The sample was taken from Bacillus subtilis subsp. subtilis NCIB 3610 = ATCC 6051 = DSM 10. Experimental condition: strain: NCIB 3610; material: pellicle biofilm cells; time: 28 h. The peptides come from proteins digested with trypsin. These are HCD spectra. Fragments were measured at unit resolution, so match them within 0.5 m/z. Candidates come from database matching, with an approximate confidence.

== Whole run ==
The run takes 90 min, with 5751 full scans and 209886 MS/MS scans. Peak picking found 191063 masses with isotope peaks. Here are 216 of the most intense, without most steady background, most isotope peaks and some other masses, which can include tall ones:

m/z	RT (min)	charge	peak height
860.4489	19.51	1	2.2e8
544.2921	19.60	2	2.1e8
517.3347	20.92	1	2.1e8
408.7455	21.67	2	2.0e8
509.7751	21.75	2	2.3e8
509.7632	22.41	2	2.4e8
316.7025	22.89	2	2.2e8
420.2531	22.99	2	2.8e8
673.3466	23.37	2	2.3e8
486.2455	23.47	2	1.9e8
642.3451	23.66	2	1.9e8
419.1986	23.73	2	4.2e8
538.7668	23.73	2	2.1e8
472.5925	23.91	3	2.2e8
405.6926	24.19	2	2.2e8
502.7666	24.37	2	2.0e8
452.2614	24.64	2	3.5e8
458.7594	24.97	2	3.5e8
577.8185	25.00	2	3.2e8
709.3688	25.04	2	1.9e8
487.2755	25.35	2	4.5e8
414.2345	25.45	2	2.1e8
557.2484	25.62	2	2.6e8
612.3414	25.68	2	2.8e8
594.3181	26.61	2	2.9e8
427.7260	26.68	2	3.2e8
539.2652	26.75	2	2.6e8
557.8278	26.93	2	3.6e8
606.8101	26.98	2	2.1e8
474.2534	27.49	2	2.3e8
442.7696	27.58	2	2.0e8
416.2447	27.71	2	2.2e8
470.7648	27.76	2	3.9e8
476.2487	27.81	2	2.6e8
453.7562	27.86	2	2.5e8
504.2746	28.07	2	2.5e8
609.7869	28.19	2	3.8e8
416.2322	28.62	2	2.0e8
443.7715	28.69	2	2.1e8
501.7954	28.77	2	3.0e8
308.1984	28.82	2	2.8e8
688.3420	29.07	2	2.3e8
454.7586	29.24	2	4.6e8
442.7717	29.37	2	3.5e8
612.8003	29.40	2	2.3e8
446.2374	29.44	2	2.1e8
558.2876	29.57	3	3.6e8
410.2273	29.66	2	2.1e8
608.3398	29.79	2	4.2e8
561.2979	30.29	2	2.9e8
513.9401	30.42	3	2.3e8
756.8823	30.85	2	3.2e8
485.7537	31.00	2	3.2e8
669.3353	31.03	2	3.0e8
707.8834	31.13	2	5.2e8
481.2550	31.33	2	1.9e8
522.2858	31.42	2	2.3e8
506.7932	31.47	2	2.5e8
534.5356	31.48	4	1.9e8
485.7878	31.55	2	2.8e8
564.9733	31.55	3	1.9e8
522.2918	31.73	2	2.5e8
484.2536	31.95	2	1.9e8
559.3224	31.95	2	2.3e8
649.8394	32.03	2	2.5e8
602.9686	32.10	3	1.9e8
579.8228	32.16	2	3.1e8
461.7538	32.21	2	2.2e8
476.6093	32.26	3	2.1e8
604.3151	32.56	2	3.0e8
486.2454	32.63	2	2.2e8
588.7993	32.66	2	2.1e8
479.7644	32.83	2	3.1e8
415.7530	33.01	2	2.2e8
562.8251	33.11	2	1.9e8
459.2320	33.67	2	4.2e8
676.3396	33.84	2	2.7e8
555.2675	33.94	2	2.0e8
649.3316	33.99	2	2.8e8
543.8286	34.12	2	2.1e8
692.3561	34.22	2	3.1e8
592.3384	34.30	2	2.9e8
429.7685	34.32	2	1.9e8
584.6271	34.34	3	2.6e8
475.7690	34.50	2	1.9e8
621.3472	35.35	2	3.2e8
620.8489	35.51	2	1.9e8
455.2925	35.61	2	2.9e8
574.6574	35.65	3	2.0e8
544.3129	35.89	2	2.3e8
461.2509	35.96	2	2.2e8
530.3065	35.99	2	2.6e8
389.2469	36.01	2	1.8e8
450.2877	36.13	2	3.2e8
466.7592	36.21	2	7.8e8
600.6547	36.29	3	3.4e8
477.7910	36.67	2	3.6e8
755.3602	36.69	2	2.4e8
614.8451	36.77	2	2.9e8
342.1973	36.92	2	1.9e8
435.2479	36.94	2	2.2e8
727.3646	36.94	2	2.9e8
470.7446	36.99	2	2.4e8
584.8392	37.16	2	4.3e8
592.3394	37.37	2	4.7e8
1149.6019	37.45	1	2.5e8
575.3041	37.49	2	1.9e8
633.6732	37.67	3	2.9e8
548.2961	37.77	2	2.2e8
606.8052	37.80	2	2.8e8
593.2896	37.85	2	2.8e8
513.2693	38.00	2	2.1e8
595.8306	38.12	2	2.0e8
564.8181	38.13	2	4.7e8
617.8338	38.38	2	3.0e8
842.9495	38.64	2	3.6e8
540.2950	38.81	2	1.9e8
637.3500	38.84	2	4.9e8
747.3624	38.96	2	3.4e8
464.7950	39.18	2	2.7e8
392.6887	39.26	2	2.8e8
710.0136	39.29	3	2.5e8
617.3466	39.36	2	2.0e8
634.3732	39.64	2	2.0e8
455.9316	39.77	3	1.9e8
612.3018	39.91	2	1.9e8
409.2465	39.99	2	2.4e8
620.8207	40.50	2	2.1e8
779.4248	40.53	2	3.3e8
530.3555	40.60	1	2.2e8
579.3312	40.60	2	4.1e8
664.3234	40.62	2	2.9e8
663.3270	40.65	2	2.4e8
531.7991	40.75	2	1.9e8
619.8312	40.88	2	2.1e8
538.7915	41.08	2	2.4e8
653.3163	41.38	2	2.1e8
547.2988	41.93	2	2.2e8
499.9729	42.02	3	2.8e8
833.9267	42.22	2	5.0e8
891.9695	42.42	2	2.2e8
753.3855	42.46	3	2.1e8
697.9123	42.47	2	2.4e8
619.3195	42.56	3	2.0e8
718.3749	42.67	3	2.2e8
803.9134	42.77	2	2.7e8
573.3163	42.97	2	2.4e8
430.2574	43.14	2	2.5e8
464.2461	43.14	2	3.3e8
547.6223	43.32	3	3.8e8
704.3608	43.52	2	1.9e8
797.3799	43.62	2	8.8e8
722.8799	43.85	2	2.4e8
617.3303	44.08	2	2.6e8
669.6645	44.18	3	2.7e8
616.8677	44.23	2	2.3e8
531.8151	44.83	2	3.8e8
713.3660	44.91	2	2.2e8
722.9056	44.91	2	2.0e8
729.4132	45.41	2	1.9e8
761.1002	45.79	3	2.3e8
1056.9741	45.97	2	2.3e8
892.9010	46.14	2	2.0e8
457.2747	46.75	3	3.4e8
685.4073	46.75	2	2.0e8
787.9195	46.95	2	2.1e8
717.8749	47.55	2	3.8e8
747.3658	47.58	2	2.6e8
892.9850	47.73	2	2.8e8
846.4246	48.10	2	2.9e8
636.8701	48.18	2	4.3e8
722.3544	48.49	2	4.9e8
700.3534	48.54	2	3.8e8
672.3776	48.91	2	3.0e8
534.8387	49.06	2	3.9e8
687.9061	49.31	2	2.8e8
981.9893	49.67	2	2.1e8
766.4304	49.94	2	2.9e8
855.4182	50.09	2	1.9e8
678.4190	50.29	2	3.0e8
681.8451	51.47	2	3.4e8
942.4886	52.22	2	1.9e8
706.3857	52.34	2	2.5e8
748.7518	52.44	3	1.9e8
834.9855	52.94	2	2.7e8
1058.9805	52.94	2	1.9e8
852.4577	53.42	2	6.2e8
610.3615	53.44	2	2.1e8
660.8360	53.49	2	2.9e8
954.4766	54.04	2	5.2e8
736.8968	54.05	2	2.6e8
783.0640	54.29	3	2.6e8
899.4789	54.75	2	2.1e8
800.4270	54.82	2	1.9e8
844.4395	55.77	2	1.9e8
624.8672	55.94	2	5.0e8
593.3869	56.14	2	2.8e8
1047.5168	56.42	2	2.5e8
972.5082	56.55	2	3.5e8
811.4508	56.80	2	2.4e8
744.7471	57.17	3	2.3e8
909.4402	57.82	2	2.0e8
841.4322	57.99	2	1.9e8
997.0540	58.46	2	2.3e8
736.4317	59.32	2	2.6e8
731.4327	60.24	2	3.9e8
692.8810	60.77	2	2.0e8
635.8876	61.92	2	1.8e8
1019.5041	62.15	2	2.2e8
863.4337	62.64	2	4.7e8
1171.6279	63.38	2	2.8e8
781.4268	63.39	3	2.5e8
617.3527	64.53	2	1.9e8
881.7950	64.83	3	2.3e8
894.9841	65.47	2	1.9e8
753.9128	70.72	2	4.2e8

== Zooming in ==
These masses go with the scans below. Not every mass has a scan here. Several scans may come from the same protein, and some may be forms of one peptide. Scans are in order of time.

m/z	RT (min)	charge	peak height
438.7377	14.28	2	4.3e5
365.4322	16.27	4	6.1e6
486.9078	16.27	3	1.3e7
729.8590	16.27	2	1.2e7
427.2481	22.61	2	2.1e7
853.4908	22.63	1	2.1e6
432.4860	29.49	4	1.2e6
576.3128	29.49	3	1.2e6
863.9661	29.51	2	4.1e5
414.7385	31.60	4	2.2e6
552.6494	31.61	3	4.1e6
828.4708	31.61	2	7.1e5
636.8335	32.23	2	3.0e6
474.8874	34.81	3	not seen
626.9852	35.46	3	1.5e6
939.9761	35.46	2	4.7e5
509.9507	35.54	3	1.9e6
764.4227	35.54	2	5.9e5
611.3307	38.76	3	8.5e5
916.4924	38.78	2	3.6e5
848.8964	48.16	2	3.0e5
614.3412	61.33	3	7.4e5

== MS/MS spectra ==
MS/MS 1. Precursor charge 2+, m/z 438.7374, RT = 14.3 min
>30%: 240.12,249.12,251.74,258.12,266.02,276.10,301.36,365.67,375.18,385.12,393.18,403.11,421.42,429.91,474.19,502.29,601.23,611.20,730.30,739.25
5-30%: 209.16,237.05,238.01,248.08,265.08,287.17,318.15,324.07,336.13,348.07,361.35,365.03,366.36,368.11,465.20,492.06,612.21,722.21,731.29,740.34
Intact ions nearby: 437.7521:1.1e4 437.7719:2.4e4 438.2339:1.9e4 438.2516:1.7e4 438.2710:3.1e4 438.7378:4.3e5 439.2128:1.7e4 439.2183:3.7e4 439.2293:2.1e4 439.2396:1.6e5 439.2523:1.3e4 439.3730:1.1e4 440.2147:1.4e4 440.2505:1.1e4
Labelled peaks: y2+ = 276.10, y3+ = 375.18, y4+ = 474.19, y5+ = 611.20, y6+ = 739.25, b2+ = 266.02, b3+ = 403.11, b4+ = 502.29, b4++ = 251.74, b5+ = 601.23, b6+ = 730.30, b2-H2O+ = 248.08, b3-H2O+ = 385.12, precursor-H2O++ = 429.91, y5+ isotope = 612.21, b6+ isotope = 731.29, y6+ isotope = 740.34
Candidate: HQHVVEK - 99%

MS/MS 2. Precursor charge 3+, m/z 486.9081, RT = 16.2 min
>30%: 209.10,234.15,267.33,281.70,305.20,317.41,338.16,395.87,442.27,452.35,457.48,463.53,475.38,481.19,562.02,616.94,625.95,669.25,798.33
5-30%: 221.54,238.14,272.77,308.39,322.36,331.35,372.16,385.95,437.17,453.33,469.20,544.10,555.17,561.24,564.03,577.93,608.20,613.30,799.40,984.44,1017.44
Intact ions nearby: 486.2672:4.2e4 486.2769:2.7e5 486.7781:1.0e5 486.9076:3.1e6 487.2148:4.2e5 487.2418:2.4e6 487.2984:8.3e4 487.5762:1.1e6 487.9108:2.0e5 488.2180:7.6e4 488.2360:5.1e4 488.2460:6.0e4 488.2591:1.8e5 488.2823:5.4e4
Labelled peaks: y2+ = 234.15, y3+ = 305.20, y4+ = 442.27, y6+ = 669.25, y7+ = 798.33, y9+ = 984.44, y10++ = 561.24, y11++ = 625.95, y12+++ = 463.53, b2+ = 209.10, b3+ = 338.16, b4++ = 238.14, b5++ = 281.70, b6++ = 331.35, b7++ = 395.87, b9+ = 1017.44, b10++ = 577.93, b11++ = 613.30, b6-H2O++ = 322.36, y4++ or b6+++ = 221.54, precursor-H2O+++ = 481.19, y7+ isotope = 799.40
Candidate: AHEHSVENLHASK - 99%

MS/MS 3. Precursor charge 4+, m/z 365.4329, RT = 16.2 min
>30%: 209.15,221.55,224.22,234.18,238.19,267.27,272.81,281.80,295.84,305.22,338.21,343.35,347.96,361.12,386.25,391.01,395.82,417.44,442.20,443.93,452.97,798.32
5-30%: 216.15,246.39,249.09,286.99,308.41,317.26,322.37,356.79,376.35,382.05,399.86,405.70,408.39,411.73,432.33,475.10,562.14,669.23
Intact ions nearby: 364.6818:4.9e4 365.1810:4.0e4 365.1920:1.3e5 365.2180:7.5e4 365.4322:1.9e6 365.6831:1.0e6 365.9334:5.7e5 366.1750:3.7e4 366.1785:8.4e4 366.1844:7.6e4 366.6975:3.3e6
Same neutral mass as scan 2, in a different charge state and at about the same time. Shared peaks include scan 2's b3+, b4++, b5++, b7++, y2+, y3+, y4+ and y7+.
Labelled peaks: y2+ = 234.18, y3+ = 305.22, y4+ = 442.20, y7+ = 798.32, y7++ = 399.86, b2+ = 209.15, b3+ = 338.21, b4+ = 475.10, b4++ = 238.19, b5+ = 562.14, b5++ = 281.80, b7++ = 395.82, b8++ = 452.97, y2-H2O+ = 216.15, b6-H2O++ = 322.37, precursor-H2O++++ = 361.12
Candidate: AHEHSVENLHASK - 99%

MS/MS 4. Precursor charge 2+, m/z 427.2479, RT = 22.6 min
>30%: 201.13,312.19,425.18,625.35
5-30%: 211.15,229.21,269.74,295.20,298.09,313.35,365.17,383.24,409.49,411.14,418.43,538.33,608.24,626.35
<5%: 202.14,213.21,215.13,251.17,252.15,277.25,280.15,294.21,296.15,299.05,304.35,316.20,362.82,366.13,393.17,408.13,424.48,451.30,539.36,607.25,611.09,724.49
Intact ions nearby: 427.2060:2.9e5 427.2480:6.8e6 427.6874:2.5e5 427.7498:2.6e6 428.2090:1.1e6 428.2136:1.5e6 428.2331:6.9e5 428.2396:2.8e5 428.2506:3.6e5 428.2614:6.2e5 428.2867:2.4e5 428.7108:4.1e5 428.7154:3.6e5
Labelled peaks: y2+ = 312.19, y3+ = 425.18, y4+ = 538.33, y4++ = 269.74, y5+ = 625.35, y6+ = 724.49, y6++ = 362.82, b2+ = 229.21, b3+ = 316.20, y2-H2O+ = 294.21, y2-NH3+ = 295.20, y3-NH3+ = 408.13, y5-NH3+ = 608.24, b2-H2O+ = 211.15, b3-H2O+ = 298.09, b4-H2O+ = 411.14, a2+ = 201.13, precursor-H2O++ = 418.43, y4+ isotope = 539.36, y5+ isotope = 626.35
Candidate: EVSIIHR - 99%

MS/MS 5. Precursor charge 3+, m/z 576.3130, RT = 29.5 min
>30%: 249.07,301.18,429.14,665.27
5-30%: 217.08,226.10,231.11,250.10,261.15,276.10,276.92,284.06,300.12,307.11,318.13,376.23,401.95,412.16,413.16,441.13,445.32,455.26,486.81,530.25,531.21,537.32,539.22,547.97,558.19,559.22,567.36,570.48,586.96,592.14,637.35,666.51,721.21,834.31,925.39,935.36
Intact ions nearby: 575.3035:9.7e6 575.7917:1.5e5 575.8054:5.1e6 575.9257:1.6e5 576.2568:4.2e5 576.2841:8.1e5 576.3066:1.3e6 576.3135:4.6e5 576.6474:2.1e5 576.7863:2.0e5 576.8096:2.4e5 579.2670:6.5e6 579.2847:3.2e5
Labelled peaks: y2+ = 261.15, y4+ = 537.32, y8+ = 925.39, b4+ = 455.26, b5++ = 276.92, b6+ = 665.27, b7++ = 401.95, b8++ = 445.32, b10++ = 539.22, b9-H2O++ = 486.81, b11-H2O++ = 586.96, precursor-H2O+++ = 570.48
Candidate: ARVQPLHSTSLFENK - 99%

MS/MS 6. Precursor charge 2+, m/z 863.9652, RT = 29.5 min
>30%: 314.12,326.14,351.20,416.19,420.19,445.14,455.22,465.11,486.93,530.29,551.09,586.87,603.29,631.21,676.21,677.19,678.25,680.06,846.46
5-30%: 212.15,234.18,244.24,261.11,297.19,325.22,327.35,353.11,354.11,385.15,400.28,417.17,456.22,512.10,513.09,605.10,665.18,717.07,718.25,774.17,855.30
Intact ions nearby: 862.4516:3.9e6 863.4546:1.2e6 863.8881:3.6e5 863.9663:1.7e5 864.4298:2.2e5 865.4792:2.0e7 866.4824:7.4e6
Same neutral mass as scan 5, in a different charge state and at about the same time. Recurring here: that scan's b4+, b6+ and y2+.
Labelled peaks: y2+ = 261.11, b4+ = 455.22, b6+ = 665.18
Candidate: ARVQPLHSTSLFENK - 90%

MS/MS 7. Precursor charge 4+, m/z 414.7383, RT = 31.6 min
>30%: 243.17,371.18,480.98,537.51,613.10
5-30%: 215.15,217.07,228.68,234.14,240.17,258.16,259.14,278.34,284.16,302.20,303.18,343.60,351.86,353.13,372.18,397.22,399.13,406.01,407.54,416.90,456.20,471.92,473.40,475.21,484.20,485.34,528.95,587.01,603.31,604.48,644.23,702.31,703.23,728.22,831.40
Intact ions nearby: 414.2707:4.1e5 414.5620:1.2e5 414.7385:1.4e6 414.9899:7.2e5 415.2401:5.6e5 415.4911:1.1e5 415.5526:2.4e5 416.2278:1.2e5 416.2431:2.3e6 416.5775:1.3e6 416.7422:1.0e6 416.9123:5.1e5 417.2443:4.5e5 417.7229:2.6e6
Labelled peaks: y2+ = 303.18, y4+ = 475.21, y5+ = 603.31, y5++ = 302.20, y6+ = 702.31, y6++ = 351.86, y7+ = 831.40, y8++ = 480.98, y9++ = 537.51, y10++ = 587.01, b2+ = 243.17, b3+ = 371.18, b4+ = 484.20, b3-H2O+ = 353.13, a2+ = 215.15, a4+ = 456.20, y8-H2O++ or y12+++ = 471.92, b4+ isotope = 485.34, y5+ isotope = 604.48
Candidate: IEQLVLEEVKGDRK - 99%

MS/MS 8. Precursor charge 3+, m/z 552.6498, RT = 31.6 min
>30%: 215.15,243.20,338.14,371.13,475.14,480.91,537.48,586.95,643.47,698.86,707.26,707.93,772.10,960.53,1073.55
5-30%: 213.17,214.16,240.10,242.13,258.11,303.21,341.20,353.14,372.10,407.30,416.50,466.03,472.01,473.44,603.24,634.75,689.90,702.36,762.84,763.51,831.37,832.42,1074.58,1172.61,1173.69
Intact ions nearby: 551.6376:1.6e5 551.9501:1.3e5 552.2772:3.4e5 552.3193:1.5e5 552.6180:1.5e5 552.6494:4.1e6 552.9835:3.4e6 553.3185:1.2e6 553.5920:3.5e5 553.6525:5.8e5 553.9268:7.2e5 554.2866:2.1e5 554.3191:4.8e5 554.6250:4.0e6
The same neutral mass as scan 7, at another charge and at about the same time. Shared peaks include scan 7's y2+, y4+, y5+, y6+, y7+, y8++, y9++ and y10++.
Labelled peaks: y2+ = 303.21, y4+ = 475.14, y5+ = 603.24, y6+ = 702.36, y7+ = 831.37, y7++ = 416.50, y8+ = 960.53, y8++ = 480.91, y9+ = 1073.55, y9++ = 537.48, y10+ = 1172.61, y10++ = 586.95, y11++ = 643.47, y12++ = 707.26, y13++ = 772.10, b2+ = 243.20, b3+ = 371.13, y7-H2O++ = 407.30, y13-H2O++ = 762.84, b3-H2O+ = 353.14, a2+ = 215.15, y7+ isotope = 832.42, y9+ isotope = 1074.58, y10+ isotope = 1173.69
Candidate: IEQLVLEEVKGDRK - 99%

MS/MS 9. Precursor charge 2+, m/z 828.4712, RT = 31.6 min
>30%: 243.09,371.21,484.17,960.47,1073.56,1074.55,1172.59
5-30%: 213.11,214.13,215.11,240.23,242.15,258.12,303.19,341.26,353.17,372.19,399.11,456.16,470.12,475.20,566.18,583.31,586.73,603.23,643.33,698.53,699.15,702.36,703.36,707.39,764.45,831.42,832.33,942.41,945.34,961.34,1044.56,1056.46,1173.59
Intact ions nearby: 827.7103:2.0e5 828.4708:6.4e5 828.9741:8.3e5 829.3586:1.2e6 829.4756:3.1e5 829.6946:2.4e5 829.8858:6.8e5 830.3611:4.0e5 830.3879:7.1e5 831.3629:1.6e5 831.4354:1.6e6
Same neutral mass as scan 8, in a different charge state and at about the same time. Recurring here: that scan's y6+, y7+, y8+, y9+, y10+, y10++, y11++ and y12++.
Labelled peaks: y2+ = 303.19, y4+ = 475.20, y5+ = 603.23, y6+ = 702.36, y7+ = 831.42, y8+ = 960.47, y9+ = 1073.56, y10+ = 1172.59, y10++ = 586.73, y11++ = 643.33, y12++ = 707.39, b2+ = 243.09, b3+ = 371.21, b4+ = 484.17, b5+ = 583.31, y8-H2O+ = 942.41, y12-H2O++ = 698.53, b3-H2O+ = 353.17, b5-NH3+ = 566.18, a2+ = 215.11, a4+ = 456.16, b3+ isotope = 372.19, y6+ isotope = 703.36, y8+ isotope = 961.34, y9+ isotope = 1074.55, y10+ isotope = 1173.59
Candidate: IEQLVLEEVKGDRK - 99%

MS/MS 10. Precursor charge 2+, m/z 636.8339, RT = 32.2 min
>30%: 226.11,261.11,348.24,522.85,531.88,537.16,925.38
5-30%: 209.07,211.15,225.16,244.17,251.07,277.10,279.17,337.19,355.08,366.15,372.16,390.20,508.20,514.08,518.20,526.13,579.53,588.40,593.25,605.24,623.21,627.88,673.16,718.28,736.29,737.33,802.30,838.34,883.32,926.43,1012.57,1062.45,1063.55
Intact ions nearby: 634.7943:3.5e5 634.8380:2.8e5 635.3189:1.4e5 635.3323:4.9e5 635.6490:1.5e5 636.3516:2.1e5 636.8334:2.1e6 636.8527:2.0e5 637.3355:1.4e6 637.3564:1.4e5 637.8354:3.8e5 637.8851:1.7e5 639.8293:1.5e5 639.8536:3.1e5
Relative to scan 5, the neutral mass is about 454.26 Da lighter. The peaks in common include that scan's y2+, y4+ and y8+. Shifted by that mass: scan 5's b6+ to 211.15 (b2+ here).
Labelled peaks: y2+ = 261.11, y3+ = 390.20, y4+ = 537.16, y6+ = 737.33, y7+ = 838.34, y8+ = 925.38, y9+ = 1062.45, y9++ = 531.88, y10++ = 588.40, b2+ = 211.15, b3+ = 348.24, b6+ = 623.21, b7+ = 736.29, b8+ = 883.32, b9+ = 1012.57, y3-H2O+ = 372.16, y9-H2O++ = 522.85, b5-H2O+ = 518.20, b6-H2O+ = 605.24, b7-H2O+ = 718.28, a5+ = 508.20, precursor-H2O++ = 627.88, y8+ isotope = 926.43, y9+ isotope = 1063.55
Candidate: PLHSTSLFENK - 99%

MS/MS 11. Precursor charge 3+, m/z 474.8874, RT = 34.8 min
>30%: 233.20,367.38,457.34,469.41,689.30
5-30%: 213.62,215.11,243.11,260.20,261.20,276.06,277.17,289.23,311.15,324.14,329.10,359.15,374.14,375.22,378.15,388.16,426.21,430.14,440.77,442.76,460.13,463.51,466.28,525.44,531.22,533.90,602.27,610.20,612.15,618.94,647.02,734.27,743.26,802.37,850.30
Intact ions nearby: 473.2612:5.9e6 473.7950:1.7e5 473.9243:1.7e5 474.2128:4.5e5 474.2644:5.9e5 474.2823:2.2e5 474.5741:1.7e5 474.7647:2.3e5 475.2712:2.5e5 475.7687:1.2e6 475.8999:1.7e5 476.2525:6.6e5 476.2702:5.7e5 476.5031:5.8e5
Labelled peaks: y2+ = 289.23, y3+ = 426.21, y3++ = 213.62, y5+ = 612.15, y6+ = 743.26, y7++ = 440.77, y8++ = 533.90, y10++ = 618.94, a3+ = 329.10
Candidate: WGIWHMADHNR - 99%

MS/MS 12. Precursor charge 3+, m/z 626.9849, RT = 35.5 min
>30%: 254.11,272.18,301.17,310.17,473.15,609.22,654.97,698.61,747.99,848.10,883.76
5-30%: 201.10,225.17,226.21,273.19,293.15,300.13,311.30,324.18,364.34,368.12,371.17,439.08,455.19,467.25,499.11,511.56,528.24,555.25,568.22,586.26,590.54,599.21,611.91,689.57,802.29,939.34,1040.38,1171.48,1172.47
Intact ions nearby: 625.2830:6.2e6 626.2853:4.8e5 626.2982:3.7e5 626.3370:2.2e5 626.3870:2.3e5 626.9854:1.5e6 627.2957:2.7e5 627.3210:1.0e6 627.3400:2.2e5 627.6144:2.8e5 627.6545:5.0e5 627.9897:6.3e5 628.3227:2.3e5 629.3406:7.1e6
Labelled peaks: y2+ = 310.17, y3+ = 473.15, y4+ = 586.26, y6+ = 802.29, y7+ = 939.34, y8+ = 1040.38, y9+ = 1171.48, y10++ = 654.97, y11++ = 698.61, y12++ = 747.99, y12+++ = 499.11, y14++ = 848.10, y15++ = 883.76, b3+ = 272.18, y3-H2O+ = 455.19, y4-H2O+ = 568.22, b3-H2O+ = 254.11
Candidate: LASIVSHMTHSELYYK - 99%

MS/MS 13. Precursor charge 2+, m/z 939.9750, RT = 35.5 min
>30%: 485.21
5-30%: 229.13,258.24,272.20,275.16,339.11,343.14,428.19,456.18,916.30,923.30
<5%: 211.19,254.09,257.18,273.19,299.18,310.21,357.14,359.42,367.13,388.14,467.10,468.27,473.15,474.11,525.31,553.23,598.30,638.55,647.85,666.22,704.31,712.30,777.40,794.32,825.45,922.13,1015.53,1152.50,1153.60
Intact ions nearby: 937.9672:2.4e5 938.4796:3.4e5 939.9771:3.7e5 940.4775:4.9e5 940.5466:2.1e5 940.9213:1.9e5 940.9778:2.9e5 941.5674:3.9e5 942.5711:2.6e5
Same neutral mass as scan 12, at another charge and at about the same time. Shared peaks include that scan's b3+, y2+ and y3+.
Labelled peaks: y2+ = 310.21, y3+ = 473.15, b3+ = 272.20, y9-H2O+ = 1153.60, b3-H2O+ = 254.09, b4-H2O+ = 367.13, b6-H2O+ = 553.23, a4+ = 357.14, y3-NH3+ or a5+ = 456.18
Candidate: LASIVSHMTHSELYYK - 60%

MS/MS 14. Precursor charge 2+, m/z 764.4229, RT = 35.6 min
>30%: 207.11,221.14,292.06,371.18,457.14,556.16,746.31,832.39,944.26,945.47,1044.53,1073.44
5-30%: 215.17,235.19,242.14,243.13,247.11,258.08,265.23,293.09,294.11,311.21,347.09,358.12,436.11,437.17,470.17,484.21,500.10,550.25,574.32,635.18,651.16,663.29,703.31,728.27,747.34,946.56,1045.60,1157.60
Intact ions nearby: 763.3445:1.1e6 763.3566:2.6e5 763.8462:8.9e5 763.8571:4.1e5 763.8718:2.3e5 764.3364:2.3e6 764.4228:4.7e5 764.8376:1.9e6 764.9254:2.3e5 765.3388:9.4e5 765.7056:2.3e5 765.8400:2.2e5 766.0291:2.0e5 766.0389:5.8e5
Relative to scan 7, the neutral mass is about 128.09 Da lighter. Shared peaks include that scan's b2+, b3+ and b4+. Moved by the same mass: that scan's y4+ to 347.09 (y3+ here), y6+ to 574.32 (y5+ here), y7+ to 703.31 (y6+ here).
Labelled peaks: y3+ = 347.09, y5+ = 574.32, y6+ = 703.31, y7+ = 832.39, y8+ = 945.47, y9+ = 1044.53, y10+ = 1157.60, b2+ = 243.13, b3+ = 371.18, b4+ = 484.21, a2+ = 215.17, y8+ isotope = 946.56, y9+ isotope = 1045.60
Candidate: IEQLVLEEVKGDR - 99%

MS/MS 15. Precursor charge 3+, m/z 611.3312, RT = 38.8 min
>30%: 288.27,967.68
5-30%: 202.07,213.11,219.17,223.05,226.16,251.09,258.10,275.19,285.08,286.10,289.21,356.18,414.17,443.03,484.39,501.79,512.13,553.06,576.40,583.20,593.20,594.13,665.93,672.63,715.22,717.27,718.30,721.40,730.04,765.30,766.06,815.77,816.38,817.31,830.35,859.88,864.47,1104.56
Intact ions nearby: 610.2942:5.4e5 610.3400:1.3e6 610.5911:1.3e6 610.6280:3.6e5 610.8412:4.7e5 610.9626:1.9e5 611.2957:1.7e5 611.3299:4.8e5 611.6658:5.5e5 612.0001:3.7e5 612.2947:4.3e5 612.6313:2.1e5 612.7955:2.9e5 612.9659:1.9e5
Labelled peaks: y2+ = 288.27, y6+ = 717.27, y7+ = 830.35, y8+ = 967.68, y8++ = 484.39, y9+ = 1104.56, y9++ = 553.06, y12++ = 730.04, y13++ = 765.30, y14++ = 816.38, y15++ = 859.88, b2+ = 202.07, b9++ = 501.79, b13++ = 715.22, b3-H2O+ = 285.08, b4-H2O+ = 356.18, a3+ = 275.19, b12++ or y11++ = 665.93, y6+ isotope = 718.30
Candidate: NSTAQLLHHITNVDIR - 99%

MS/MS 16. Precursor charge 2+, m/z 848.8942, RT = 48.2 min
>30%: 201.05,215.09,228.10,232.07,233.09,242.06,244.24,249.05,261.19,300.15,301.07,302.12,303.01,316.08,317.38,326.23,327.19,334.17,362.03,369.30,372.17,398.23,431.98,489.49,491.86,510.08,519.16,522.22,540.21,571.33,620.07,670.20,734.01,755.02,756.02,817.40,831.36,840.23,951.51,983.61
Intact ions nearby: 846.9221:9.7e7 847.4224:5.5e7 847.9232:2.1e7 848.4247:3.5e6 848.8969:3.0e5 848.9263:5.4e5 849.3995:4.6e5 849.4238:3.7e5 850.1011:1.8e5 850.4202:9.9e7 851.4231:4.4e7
Labelled peaks: nothing assigned
Candidate: unassigned

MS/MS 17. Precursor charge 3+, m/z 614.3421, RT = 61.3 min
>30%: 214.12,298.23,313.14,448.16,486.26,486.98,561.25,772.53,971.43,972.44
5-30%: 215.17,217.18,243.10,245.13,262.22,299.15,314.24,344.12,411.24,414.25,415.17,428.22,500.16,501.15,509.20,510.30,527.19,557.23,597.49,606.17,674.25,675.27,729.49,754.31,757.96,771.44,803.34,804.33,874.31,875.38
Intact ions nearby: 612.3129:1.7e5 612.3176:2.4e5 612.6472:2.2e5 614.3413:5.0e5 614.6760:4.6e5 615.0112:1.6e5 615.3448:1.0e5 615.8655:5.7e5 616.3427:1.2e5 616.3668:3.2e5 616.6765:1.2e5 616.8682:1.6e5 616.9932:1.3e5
Labelled peaks: y2+ = 262.22, y4+ = 448.16, y5+ = 561.25, y6+ = 674.25, y7+ = 803.34, y8+ = 874.31, y9+ = 971.43, y9++ = 486.26, b2+ = 214.12, b3+ = 313.14, b5+ = 527.19, b7+ = 771.44, b5-H2O+ = 509.20, b7-NH3+ = 754.31, y8+ isotope = 875.38, y9+ isotope = 972.44
Candidate: VNVLTPFVPAELIGEDK - 99%

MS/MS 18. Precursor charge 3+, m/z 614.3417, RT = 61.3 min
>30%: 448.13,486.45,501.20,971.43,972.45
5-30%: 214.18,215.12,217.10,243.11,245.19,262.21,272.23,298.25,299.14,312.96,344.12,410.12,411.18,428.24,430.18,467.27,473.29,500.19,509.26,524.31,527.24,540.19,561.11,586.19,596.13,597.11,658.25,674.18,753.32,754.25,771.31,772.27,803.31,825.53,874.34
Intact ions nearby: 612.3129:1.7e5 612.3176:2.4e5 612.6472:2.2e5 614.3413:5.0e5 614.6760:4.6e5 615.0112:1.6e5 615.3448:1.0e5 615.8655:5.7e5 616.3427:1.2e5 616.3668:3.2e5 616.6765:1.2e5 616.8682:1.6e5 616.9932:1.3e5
Same precursor as scan 17 and at about the same time. Recurring here: scan 17's b7+, y4+, y5+, y6+, y7+, y8+, y9+ and y9++.
Labelled peaks: y4+ = 448.13, y5+ = 561.11, y6+ = 674.18, y7+ = 803.31, y8+ = 874.34, y9+ = 971.43, y9++ = 486.45, y12++ = 658.25, b5+ = 527.24, b7+ = 771.31, b5-H2O+ = 509.26, b7-H2O+ = 753.32, b7+ isotope = 772.27, y9+ isotope = 972.45
Candidate: VNVLTPFVPAELIGEDK - 99%

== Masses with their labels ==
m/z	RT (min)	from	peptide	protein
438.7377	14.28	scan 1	HQHVVEK	ykkA
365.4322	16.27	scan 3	AHEHSVENLHASK	yumC
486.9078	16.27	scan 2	AHEHSVENLHASK	yumC
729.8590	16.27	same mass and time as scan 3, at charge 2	AHEHSVENLHASK	yumC
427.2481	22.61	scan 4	EVSIIHR	yumC
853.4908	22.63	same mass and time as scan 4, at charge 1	EVSIIHR	yumC
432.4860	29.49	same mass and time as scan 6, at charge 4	ARVQPLHSTSLFENK	yumC
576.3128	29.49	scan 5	ARVQPLHSTSLFENK	yumC
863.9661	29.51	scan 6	ARVQPLHSTSLFENK	yumC
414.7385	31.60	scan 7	IEQLVLEEVKGDRK	yumC
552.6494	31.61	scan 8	IEQLVLEEVKGDRK	yumC
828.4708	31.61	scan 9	IEQLVLEEVKGDRK	yumC
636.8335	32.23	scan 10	PLHSTSLFENK	yumC
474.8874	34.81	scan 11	WGIWHMADHNR	ykkA
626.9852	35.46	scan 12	LASIVSHMTHSELYYK	ykkA
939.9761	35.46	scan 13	LASIVSHMTHSELYYK (uncertain)	ykkA, if the peptide is right
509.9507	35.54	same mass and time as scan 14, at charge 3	IEQLVLEEVKGDR	yumC
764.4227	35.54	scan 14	IEQLVLEEVKGDR	yumC
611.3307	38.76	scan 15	NSTAQLLHHITNVDIR	ykkA
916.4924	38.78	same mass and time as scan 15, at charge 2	NSTAQLLHHITNVDIR	ykkA
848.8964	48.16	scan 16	not assigned	-
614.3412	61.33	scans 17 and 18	VNVLTPFVPAELIGEDK	yumC

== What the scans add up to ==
- Scans 1, 11, 12 and 15: 4 peptides of Uncharacterized protein YkkA (ykkA, P49854). These scans cover residues 28-43, 50-65, 109-115 and 143-153 of its 175 residues. Scan 13 may belong here too.
- Scans 2, 3, 4, 5, 6, 7, 8, 9, 10, 14, 17 and 18: 7 peptides of Ferredoxin--NADP reductase 2 (yumC, O05268). These scans cover residues 179-185, 191-234 and 318-332 of its 332 residues.